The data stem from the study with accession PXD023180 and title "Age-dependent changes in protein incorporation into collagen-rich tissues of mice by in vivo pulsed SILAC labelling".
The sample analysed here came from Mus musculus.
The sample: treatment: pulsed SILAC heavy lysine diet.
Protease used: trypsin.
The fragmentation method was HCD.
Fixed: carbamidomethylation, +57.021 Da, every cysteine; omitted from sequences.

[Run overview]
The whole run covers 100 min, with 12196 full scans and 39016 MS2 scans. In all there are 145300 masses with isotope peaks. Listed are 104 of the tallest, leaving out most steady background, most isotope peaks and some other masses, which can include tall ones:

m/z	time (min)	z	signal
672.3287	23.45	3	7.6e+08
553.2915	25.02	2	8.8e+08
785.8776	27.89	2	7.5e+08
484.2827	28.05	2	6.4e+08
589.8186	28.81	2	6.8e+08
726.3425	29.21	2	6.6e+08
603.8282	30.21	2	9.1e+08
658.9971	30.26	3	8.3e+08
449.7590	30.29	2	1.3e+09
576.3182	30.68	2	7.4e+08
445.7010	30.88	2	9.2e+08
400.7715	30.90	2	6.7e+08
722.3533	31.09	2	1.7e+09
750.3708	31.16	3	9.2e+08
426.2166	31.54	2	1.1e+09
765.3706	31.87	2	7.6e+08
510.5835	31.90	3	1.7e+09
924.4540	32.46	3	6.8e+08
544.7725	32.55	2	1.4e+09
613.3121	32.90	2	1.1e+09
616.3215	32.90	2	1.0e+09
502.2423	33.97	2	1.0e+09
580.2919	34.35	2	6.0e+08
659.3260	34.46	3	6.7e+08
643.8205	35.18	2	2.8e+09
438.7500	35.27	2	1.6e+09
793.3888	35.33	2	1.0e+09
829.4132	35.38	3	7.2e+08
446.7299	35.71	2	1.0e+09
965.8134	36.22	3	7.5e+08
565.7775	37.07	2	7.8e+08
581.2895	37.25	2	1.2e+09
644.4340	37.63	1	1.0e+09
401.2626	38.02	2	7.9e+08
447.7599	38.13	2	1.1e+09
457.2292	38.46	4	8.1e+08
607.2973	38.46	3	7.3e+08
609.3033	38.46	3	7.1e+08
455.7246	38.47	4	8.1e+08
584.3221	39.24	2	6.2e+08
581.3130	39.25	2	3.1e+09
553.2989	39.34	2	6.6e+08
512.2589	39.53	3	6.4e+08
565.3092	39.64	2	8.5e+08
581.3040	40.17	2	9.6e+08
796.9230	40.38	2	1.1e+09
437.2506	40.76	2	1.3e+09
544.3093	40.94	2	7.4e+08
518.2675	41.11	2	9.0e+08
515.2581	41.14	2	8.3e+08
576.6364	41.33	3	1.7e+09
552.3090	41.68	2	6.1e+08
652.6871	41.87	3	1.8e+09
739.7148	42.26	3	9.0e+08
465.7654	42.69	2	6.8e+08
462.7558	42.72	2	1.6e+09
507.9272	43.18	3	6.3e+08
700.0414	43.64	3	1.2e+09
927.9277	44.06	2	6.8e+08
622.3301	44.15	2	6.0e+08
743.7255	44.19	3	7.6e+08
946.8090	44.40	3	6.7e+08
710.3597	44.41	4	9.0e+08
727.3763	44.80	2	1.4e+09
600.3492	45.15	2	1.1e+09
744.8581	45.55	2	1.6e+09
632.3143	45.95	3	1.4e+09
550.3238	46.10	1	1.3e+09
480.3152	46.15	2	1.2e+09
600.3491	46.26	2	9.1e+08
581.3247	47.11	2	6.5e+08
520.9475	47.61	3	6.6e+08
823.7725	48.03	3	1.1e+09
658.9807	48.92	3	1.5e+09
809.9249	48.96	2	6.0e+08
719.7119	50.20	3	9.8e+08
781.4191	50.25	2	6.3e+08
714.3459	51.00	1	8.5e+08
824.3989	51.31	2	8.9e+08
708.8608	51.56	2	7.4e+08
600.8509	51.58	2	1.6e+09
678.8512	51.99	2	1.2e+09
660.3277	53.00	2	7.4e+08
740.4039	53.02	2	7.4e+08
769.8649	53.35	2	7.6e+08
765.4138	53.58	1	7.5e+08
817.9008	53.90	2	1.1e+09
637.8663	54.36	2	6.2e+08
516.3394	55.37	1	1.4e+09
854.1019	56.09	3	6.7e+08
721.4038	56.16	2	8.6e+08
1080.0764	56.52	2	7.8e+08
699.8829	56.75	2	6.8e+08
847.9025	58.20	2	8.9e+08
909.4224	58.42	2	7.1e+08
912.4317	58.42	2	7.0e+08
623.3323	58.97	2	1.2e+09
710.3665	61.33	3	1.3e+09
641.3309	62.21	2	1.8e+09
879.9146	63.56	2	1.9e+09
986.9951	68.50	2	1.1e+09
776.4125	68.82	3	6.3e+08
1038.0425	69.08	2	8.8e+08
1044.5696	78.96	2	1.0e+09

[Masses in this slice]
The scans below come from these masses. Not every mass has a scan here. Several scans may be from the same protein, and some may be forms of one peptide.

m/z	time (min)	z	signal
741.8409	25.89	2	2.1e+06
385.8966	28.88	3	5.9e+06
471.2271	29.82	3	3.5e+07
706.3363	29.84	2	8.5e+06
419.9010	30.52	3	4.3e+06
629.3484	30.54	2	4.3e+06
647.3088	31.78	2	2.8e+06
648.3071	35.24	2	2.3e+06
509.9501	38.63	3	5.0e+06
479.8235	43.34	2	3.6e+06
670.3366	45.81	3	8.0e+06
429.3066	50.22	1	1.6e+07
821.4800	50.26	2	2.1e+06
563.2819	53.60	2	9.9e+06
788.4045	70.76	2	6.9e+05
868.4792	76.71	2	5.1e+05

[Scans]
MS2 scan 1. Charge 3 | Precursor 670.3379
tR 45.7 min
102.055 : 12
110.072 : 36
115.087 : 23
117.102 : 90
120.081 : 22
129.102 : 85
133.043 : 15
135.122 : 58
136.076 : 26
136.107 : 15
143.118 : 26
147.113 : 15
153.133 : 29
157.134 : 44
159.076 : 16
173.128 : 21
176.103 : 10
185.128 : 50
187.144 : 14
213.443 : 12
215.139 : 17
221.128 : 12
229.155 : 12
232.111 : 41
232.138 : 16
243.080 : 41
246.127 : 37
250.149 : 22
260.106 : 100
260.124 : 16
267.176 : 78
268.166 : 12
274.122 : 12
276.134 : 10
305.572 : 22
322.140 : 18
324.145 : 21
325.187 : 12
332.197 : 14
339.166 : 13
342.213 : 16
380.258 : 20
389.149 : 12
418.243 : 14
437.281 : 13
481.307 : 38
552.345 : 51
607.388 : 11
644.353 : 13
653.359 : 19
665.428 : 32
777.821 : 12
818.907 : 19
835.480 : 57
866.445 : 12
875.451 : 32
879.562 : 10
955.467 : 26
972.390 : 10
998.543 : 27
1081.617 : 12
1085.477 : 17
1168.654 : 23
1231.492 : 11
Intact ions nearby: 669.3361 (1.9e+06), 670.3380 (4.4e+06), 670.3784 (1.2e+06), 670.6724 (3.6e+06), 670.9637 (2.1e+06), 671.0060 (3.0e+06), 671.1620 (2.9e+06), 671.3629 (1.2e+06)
Likeliest peptide: VCIDSEHSSDTLLATLNK[Label:13C(6)] (confident)
Interpreted peaks: {"immonium E": 102.06, "immonium H": 110.07, "immonium C(cam)": 133.04, "y1-H2O": 135.12, "y1-NH3": 136.11, "y1": 153.13, "a2": 232.11, "y2-NH3": 250.15, "b2": 260.11, "y2": 267.18, "y5-NH3^2+": 268.17, "y3": 380.26, "int. CID": 389.15, "y4": 481.31, "y5": 552.35, "y12-H2O^2+": 644.35, "y12^2+": 653.36, "y6": 665.43, "y15^2+": 818.91, "y16-H2O^2+": 866.45, "y16^2+": 875.45, "y8": 879.56, "y17^2+": 955.47, "y10": 1081.62, "y11": 1168.65, "b11": 1231.49}

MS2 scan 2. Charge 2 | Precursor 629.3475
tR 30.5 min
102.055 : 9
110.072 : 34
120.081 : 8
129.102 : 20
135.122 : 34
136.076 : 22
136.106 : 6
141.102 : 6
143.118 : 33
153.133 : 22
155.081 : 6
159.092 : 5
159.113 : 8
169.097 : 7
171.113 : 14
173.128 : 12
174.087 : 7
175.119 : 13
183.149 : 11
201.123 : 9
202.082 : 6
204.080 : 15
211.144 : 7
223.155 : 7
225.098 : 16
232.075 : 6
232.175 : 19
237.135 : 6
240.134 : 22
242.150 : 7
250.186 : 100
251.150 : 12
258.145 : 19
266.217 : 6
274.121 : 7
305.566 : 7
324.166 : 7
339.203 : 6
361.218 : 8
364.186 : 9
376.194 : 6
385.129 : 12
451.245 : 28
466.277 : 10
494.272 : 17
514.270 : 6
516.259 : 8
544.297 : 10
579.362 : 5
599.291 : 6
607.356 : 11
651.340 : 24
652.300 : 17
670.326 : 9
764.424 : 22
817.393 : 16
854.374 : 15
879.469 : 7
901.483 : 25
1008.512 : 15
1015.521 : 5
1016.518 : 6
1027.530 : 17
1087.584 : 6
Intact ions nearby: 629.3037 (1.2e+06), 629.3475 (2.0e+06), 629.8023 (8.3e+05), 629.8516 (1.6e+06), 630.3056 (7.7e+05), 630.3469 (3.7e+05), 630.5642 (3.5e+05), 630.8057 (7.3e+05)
Likeliest peptide: GISVHISNAEPK[Label:13C(6)] (confident)
Interpreted peaks: {"immonium E": 102.06, "immonium H": 110.07, "y1-H2O": 135.12, "y1-NH3": 136.11, "a2": 143.12, "y1": 153.13, "b2": 171.11, "int. IS-CO": 173.13, "int. SN-CO": 174.09, "int. IS": 201.12, "int. SN": 202.08, "int. HI-CO": 223.16, "y2-H2O": 232.18, "int. VH": 237.14, "b3-H2O": 240.13, "y2": 250.19, "int. HI": 251.15, "b3": 258.15, "int. SVH": 324.17, "b4-H2O": 339.20, "y3-H2O": 361.22, "y8^2+": 451.25, "a5": 466.28, "b5": 494.27, "y10^2+": 544.30, "a6": 579.36, "b6": 607.36, "y6": 651.34, "y7": 764.42, "b9": 879.47, "y8": 901.48, "b10": 1008.51, "y10": 1087.58}

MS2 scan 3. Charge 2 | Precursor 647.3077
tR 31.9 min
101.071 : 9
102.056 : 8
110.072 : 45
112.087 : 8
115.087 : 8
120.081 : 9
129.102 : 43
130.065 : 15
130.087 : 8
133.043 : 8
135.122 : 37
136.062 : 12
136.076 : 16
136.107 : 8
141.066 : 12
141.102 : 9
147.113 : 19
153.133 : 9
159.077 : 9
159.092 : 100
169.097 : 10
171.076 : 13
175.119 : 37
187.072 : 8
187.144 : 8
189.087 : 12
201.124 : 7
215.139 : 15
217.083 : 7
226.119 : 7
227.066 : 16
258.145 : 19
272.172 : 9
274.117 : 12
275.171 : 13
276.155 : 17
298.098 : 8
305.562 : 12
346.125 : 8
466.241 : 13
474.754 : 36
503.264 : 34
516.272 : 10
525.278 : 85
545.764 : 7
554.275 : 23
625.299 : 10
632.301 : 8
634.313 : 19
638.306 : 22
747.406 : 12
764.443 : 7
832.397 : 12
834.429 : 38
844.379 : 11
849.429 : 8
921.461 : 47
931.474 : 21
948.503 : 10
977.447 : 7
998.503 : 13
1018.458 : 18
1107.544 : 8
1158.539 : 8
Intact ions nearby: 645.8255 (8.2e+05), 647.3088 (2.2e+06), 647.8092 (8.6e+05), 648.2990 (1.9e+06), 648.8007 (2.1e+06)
Likeliest peptide: ADWSSLSRDEK (confident)
Interpreted peaks: {"immonium E": 102.06, "immonium R-NH3": 112.09, "y1-H2O": 129.10, "y1-NH3": 130.09, "y1": 147.11, "a2": 159.08, "immonium W": 159.09, "b2": 187.07, "y2-H2O": 258.15, "y2": 276.16, "y9-NH3^2+": 545.76, "y9^2+": 554.28, "y5": 634.31, "parent-H2O^2+": 638.31, "y6": 747.41, "y7": 834.43, "y8": 921.46, "b9": 1018.46, "y9": 1107.54}

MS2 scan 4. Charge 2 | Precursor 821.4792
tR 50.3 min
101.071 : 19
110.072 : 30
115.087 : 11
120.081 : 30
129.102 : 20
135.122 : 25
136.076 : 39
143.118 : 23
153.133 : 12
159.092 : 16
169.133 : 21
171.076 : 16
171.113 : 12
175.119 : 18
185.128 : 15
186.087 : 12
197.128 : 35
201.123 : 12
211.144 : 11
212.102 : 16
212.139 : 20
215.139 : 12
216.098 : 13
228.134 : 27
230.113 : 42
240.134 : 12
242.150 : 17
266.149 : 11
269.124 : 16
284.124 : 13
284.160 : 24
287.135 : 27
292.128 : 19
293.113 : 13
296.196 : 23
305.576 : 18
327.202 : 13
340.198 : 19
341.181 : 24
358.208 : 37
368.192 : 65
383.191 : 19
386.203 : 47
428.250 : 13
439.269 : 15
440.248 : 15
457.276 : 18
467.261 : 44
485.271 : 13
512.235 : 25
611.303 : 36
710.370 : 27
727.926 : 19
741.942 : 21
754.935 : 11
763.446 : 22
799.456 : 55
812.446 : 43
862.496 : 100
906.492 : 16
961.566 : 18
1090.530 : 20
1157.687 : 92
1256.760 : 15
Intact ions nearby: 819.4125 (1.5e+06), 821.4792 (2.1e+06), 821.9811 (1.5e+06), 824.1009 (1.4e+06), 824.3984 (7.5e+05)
Likeliest peptide: GTAGVVPVVPGEVEVVK[Label:13C(6)] (probable)
Interpreted peaks: {"y1-H2O": 135.12, "y1": 153.13, "b3-H2O": 212.10, "int. AGV": 228.13, "b3": 230.11, "b4-H2O": 269.12, "int. PGE": 284.12, "b4": 287.14, "int. VVP": 296.20, "int. AGVV": 327.20, "a5": 358.21, "b5-H2O": 368.19, "int. VPGE": 383.19, "b5": 386.20, "a6": 457.28, "b6-H2O": 467.26, "b6": 485.27, "int. PGEVE": 512.24, "int. PGEVEV": 611.30, "y8": 862.50, "y9": 961.57, "y11": 1157.69, "y12": 1256.76}

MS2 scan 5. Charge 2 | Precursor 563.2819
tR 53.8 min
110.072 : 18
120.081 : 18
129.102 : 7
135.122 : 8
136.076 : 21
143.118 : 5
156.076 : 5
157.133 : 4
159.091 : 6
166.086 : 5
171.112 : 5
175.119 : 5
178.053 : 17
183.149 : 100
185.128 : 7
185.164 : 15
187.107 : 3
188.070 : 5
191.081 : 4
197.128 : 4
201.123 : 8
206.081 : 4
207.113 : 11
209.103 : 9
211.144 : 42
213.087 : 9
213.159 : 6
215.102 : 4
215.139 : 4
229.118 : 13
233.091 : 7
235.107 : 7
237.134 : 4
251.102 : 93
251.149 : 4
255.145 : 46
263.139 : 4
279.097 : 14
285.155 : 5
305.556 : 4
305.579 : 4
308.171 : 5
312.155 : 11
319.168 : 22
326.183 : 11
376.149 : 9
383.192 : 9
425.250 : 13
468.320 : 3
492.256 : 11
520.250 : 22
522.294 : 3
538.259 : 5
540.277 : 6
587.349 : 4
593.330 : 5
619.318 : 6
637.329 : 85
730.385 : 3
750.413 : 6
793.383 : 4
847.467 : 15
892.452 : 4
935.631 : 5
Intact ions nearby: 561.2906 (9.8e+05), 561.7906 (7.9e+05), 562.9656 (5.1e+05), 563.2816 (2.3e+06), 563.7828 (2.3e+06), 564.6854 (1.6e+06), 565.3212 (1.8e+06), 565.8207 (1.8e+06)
Likeliest peptide: DYPLPDVAHV (confident)
Interpreted peaks: {"immonium H": 110.07, "immonium Y": 136.08, "int. VA-CO": 143.12, "int. VA": 171.11, "int. PL-CO": 183.15, "int. DV-CO": 187.11, "int. AH": 209.10, "int. PL": 211.14, "int. PD": 213.09, "int. DV": 215.10, "y2-H2O": 237.13, "a2": 251.10, "y2": 255.15, "b2": 279.10, "y3-H2O": 308.17, "int. PDV": 312.16, "y6^2+": 319.17, "y3": 326.18, "b3": 376.15, "int. PDVA": 383.19, "y4": 425.25, "int. PDVAH": 520.25, "int. PLPDV": 522.29, "y5": 540.28, "int. PLPDVA": 593.33, "y6-H2O": 619.32, "y6": 637.33, "y7": 750.41, "y8": 847.47}

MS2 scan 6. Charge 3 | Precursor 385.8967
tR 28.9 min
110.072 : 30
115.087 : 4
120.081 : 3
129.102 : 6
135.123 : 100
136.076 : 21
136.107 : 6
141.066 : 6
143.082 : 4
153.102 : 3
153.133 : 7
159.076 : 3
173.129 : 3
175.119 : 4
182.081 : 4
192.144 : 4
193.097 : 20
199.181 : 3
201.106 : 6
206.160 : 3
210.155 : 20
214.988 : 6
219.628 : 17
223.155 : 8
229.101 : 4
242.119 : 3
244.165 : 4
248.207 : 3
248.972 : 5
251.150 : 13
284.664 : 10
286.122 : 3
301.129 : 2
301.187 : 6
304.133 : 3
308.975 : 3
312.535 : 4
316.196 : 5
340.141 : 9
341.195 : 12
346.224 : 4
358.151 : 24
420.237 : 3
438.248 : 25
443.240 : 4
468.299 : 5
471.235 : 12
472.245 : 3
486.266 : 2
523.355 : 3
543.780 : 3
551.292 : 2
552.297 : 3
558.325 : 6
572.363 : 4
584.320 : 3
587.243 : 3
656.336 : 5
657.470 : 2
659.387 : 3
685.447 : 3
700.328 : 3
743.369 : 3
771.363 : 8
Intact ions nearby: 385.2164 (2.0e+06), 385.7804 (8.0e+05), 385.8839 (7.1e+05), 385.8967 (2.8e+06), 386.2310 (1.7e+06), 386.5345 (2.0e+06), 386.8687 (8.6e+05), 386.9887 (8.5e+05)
Likeliest peptide: GYHLLK[Label:13C(6)]PMGK[Label:13C(6)] (confident)
Interpreted peaks: {"immonium H": 110.07, "y1-H2O": 135.12, "immonium Y": 136.08, "y1-NH3": 136.11, "y1": 153.13, "y2-H2O": 192.14, "a2": 193.10, "int. PM-CO": 201.11, "y2": 210.16, "y4^2+": 219.63, "int. HL-CO": 223.16, "int. PM": 229.10, "int. LK[Label:13C(6)]": 248.21, "int. HL": 251.15, "int. PMG": 286.12, "int. YH": 301.13, "y8^3+": 312.54, "b3-H2O": 340.14, "y3": 341.20, "b3": 358.15, "y4-H2O": 420.24, "y4": 438.25, "a4": 443.24, "y8^2+": 468.30, "b4": 471.24, "y5": 572.36, "b5": 584.32, "y6": 685.45}

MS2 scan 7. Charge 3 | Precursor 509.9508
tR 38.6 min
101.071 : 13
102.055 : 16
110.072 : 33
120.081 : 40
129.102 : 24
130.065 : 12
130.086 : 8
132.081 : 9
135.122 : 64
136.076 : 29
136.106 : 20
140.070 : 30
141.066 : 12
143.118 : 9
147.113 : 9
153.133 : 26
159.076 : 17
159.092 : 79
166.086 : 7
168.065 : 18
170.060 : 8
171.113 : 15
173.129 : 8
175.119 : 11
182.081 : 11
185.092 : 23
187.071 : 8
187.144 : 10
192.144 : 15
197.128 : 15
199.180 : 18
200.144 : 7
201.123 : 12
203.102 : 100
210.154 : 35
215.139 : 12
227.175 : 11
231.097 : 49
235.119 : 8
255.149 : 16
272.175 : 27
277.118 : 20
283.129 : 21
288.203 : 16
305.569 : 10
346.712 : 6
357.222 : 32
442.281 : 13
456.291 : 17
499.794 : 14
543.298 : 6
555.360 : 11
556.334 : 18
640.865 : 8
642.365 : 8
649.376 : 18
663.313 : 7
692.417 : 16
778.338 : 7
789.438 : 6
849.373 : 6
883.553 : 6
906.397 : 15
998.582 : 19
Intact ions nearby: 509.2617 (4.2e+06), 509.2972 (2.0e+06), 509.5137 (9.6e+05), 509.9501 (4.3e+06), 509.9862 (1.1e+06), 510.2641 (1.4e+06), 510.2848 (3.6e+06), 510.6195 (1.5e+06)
Likeliest peptide: TEWLDGK[Label:13C(6)]HVVFGK[Label:13C(6)] (confident)
Interpreted peaks: {"immonium E": 102.06, "immonium H": 110.07, "immonium F": 120.08, "y1-H2O": 135.12, "y1-NH3": 136.11, "y1": 153.13, "immonium W": 159.09, "y2-H2O": 192.14, "a2": 203.10, "y2": 210.15, "b2": 231.10, "y6^2+": 346.71, "y3": 357.22, "y8^2+": 442.28, "y4": 456.29, "y9^2+": 499.79, "y5": 555.36, "y10^2+": 556.33, "y11-NH3^2+": 640.87, "y11^2+": 649.38, "y6": 692.42, "y8": 883.55, "y9": 998.58}

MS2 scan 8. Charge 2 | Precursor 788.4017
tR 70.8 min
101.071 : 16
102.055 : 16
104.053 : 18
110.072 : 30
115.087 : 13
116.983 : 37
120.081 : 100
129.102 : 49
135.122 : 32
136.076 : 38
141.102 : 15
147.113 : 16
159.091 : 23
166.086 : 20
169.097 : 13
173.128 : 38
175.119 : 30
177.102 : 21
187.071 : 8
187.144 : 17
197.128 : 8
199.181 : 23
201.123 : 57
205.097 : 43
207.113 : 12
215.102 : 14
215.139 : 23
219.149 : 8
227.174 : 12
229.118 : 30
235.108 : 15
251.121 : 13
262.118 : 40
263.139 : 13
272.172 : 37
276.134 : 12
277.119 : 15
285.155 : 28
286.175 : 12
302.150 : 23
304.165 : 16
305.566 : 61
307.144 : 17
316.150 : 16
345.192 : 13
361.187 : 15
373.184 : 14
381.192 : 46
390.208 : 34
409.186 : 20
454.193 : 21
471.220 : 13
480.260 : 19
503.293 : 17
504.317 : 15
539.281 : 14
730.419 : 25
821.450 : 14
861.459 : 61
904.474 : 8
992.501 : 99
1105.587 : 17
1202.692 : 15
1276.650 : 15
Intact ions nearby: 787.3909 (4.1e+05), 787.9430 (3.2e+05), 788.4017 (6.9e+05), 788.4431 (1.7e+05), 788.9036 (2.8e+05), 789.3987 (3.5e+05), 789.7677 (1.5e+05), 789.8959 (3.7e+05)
Likeliest peptide: ADLGNIMMNLLSQR (confident)
Interpreted peaks: {"immonium Q": 101.07, "immonium M": 104.05, "y1": 175.12, "b2": 187.07, "int. LGN": 285.16, "y3-NH3": 373.18, "y3": 390.21, "b5-NH3": 454.19, "b5": 471.22, "y4": 503.29, "y6": 730.42, "y7": 861.46, "y8": 992.50, "y9": 1105.59, "y11": 1276.65}

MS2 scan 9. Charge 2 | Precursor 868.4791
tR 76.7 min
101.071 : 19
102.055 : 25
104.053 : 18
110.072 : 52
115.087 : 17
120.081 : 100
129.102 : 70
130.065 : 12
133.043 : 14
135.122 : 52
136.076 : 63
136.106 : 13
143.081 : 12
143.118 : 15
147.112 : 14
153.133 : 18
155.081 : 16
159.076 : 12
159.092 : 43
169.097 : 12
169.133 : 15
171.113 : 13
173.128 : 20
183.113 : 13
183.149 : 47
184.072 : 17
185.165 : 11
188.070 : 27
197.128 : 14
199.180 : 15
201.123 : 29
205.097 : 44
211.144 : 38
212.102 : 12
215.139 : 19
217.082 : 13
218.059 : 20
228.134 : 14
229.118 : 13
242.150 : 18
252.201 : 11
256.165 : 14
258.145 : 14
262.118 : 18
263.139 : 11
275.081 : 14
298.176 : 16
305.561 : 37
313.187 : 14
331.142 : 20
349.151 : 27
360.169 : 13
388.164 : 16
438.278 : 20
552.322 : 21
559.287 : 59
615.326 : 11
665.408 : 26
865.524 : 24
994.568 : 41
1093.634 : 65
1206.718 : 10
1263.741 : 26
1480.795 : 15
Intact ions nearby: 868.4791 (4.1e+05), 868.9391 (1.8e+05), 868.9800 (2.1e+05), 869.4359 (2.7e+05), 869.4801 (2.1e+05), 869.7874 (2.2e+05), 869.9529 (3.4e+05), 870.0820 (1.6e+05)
Likeliest peptide: AAIGCGIVESILNWVK[Label:13C(6)] (confident)
Interpreted peaks: {"immonium E": 102.06, "a2": 115.09, "immonium C(cam)": 133.04, "y1-H2O": 135.12, "y1-NH3": 136.11, "b2": 143.08, "y1": 153.13, "immonium W": 159.09, "int. AIG": 242.15, "y2": 252.20, "b3": 256.17, "int. GCG": 275.08, "b4": 313.19, "int. IGC": 331.14, "int. IGCG": 388.16, "y3": 438.28, "y4": 552.32, "y5": 665.41, "y7": 865.52, "y8": 994.57, "y9": 1093.63, "y10": 1206.72, "y11": 1263.74, "y13": 1480.80}

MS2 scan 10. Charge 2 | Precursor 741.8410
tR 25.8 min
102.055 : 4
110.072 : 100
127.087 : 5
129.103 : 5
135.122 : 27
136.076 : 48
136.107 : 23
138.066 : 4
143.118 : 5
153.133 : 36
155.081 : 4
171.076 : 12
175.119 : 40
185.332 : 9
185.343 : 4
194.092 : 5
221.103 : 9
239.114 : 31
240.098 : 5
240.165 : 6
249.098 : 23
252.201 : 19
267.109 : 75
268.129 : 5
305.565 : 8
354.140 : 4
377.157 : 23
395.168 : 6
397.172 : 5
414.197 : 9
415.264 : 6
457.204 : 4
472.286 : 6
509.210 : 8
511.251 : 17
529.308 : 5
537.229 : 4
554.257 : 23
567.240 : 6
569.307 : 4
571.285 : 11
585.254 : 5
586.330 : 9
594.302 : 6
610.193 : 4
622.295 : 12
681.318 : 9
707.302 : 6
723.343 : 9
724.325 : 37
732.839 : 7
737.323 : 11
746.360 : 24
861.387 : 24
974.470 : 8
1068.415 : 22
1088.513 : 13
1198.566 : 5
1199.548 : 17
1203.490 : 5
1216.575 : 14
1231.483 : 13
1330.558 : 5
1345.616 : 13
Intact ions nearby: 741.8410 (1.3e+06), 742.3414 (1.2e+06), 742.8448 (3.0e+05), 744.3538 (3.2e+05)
Likeliest peptide: HEQNIDCGGGYVK[Label:13C(6)] (confident)
Interpreted peaks: {"immonium E": 102.06, "immonium H": 110.07, "y1-H2O": 135.12, "immonium Y": 136.08, "y1-NH3": 136.11, "y1": 153.13, "a2": 239.11, "b2-H2O": 249.10, "y2": 252.20, "b2": 267.11, "b3-H2O": 377.16, "b3": 395.17, "y3": 415.26, "y4": 472.29, "b4": 509.21, "y5": 529.31, "y6-NH3": 569.31, "y6": 586.33, "a5": 594.30, "b5": 622.30, "parent-H2O^2+": 732.84, "b6": 737.32, "y7": 746.36, "y8": 861.39, "y9": 974.47, "b10": 1068.42, "y10": 1088.51, "y11-H2O": 1198.57, "y11-NH3": 1199.55, "a11": 1203.49, "y11": 1216.58, "b11": 1231.48, "b12": 1330.56, "y12": 1345.62}

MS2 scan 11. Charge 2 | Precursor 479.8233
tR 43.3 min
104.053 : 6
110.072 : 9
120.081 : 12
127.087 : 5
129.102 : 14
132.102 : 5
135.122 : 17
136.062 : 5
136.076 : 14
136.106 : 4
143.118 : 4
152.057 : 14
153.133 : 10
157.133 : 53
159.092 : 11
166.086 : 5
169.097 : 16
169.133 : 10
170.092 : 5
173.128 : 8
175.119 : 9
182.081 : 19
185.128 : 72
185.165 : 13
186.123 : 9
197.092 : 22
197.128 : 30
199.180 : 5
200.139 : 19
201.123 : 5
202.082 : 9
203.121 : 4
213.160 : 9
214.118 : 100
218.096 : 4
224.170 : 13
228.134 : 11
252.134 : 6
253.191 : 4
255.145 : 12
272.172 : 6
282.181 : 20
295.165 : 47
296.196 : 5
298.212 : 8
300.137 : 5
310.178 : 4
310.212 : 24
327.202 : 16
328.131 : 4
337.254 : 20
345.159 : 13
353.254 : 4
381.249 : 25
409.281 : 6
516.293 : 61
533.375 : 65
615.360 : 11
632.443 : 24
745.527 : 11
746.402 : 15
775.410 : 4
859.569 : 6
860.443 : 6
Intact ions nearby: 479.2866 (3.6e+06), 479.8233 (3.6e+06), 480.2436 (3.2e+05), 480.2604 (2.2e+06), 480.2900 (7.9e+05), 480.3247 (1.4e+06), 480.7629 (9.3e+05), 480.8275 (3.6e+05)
Likeliest peptide: VNIVPVIAK[Label:13C(6)] (confident)
Interpreted peaks: {"y1-H2O": 135.12, "y1-NH3": 136.11, "y1": 153.13, "a2": 186.12, "b2-NH3": 197.09, "b2": 214.12, "y2": 224.17, "int. VPV": 296.20, "b3-NH3": 310.18, "int. IVP": 310.21, "b3": 327.20, "y3": 337.25, "int. PVIA": 381.25, "int. IVPV": 409.28, "y5": 533.38, "y6": 632.44, "y7": 745.53, "y8": 859.57}

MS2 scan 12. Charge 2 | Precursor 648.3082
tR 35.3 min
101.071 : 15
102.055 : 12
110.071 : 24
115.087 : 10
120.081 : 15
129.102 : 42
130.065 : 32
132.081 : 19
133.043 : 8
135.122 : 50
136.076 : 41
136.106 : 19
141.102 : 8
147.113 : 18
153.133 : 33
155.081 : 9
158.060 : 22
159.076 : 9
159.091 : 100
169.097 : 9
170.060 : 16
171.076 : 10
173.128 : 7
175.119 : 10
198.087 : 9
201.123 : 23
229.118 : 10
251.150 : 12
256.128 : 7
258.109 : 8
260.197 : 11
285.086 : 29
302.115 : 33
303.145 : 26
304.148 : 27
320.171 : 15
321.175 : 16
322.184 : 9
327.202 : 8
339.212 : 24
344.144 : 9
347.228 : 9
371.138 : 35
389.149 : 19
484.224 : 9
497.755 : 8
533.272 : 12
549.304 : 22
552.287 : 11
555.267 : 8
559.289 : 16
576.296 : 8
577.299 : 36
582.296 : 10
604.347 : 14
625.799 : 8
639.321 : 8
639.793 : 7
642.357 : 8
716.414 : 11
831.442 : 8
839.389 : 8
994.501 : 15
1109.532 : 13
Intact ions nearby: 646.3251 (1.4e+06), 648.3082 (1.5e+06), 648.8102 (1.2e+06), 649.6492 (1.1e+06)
Likeliest peptide: WDYDK[Label:13C(6)]NEWK[Label:13C(6)] (confident)
Interpreted peaks: {"immonium E": 102.06, "y1-H2O": 135.12, "immonium Y": 136.08, "y1-NH3": 136.11, "y1": 153.13, "immonium W": 159.09, "b2": 302.12, "y2-NH3": 322.18, "y2": 339.21, "y7^2+": 497.76, "y8^2+": 555.27, "y4": 582.30, "parent-NH3^2+": 639.79, "y5": 716.41, "y6": 831.44, "y7": 994.50, "y8": 1109.53}

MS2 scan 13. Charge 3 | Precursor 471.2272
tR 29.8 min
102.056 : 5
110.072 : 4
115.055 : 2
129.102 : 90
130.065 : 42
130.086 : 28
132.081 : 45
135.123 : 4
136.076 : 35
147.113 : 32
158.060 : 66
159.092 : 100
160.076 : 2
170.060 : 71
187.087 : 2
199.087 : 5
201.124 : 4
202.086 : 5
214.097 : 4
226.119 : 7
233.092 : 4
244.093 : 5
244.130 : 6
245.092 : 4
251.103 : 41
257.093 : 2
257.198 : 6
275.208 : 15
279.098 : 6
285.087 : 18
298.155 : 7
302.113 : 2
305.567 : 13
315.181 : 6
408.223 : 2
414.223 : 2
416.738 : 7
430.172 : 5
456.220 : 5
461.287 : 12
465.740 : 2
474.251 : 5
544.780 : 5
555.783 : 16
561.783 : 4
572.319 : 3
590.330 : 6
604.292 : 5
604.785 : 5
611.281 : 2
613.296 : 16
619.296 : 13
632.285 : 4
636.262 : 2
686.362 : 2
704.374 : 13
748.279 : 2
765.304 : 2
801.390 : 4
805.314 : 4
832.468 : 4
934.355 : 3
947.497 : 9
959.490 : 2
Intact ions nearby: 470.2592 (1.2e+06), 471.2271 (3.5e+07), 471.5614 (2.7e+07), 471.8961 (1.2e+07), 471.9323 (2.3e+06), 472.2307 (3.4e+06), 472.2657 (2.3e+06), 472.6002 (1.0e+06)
Relative to scan 12, this peptide measures about 116.06 Da heavier. Shared peaks include that scan's b2. Moved by the same mass, divided by the ion's charge: scan 12's y5 to 832.47 (y6 here), y6 to 947.50 (y7 here), y7^2+ to 555.78 (y8^2+ here), y8^2+ to 613.30 (y9^2+ here).
Likeliest peptide: WDYDKNEWKK (confident)
Interpreted peaks: {"immonium E": 102.06, "y1-H2O": 129.10, "y1-NH3": 130.09, "immonium Y": 136.08, "y1": 147.11, "immonium W": 159.09, "y2-H2O": 257.20, "y2": 275.21, "b2": 302.11, "y6-NH3^2+": 408.22, "y6^2+": 416.74, "int. NEW": 430.17, "y3": 461.29, "y7-NH3^2+": 465.74, "y7^2+": 474.25, "y8^2+": 555.78, "y4-H2O": 572.32, "y4": 590.33, "y9-H2O^2+": 604.29, "y9-NH3^2+": 604.79, "y9^2+": 613.30, "y5-H2O": 686.36, "y5": 704.37, "b6-NH3": 805.31, "y6": 832.47, "b7-NH3": 934.36, "y7": 947.50}

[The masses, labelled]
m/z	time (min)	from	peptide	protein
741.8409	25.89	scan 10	HEQNIDCGGGYVK[Label:13C(6)]	Calr
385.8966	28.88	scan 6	GYHLLK[Label:13C(6)]PMGK[Label:13C(6)]	Vat1
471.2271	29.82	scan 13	WDYDKNEWKK	Cox4i1
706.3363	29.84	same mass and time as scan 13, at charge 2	WDYDKNEWKK	Cox4i1
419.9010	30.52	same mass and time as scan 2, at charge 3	GISVHISNAEPK[Label:13C(6)]	Tardbp
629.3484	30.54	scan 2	GISVHISNAEPK[Label:13C(6)]	Tardbp
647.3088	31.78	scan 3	ADWSSLSRDEK	Cox4i1
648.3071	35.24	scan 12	WDYDK[Label:13C(6)]NEWK[Label:13C(6)]	Cox4i1
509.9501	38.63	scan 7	TEWLDGK[Label:13C(6)]HVVFGK[Label:13C(6)]	Ppia
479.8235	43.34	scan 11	VNIVPVIAK[Label:13C(6)]	Septin2 (or a close relative)
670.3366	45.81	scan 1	VCIDSEHSSDTLLATLNK[Label:13C(6)]	Atox1
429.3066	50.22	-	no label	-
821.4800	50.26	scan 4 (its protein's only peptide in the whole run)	GTAGVVPVVPGEVEVVK[Label:13C(6)]	Mapk3 (rests on one peptide)
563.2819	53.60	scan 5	DYPLPDVAHV	Cox4i1
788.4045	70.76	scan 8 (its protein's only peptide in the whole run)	ADLGNIMMNLLSQR	Xirp2 (rests on one peptide)
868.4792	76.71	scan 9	AAIGCGIVESILNWVK[Label:13C(6)]	Top2a

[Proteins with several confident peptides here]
- Scans 3, 5, 12 and 13: 4 peptides of Cytochrome c oxidase subunit 4 isoform 1, mitochondrial (Cox4i1, P19783). These scans cover residues 43-52, 68-78 and 160-169 of its 169 residues.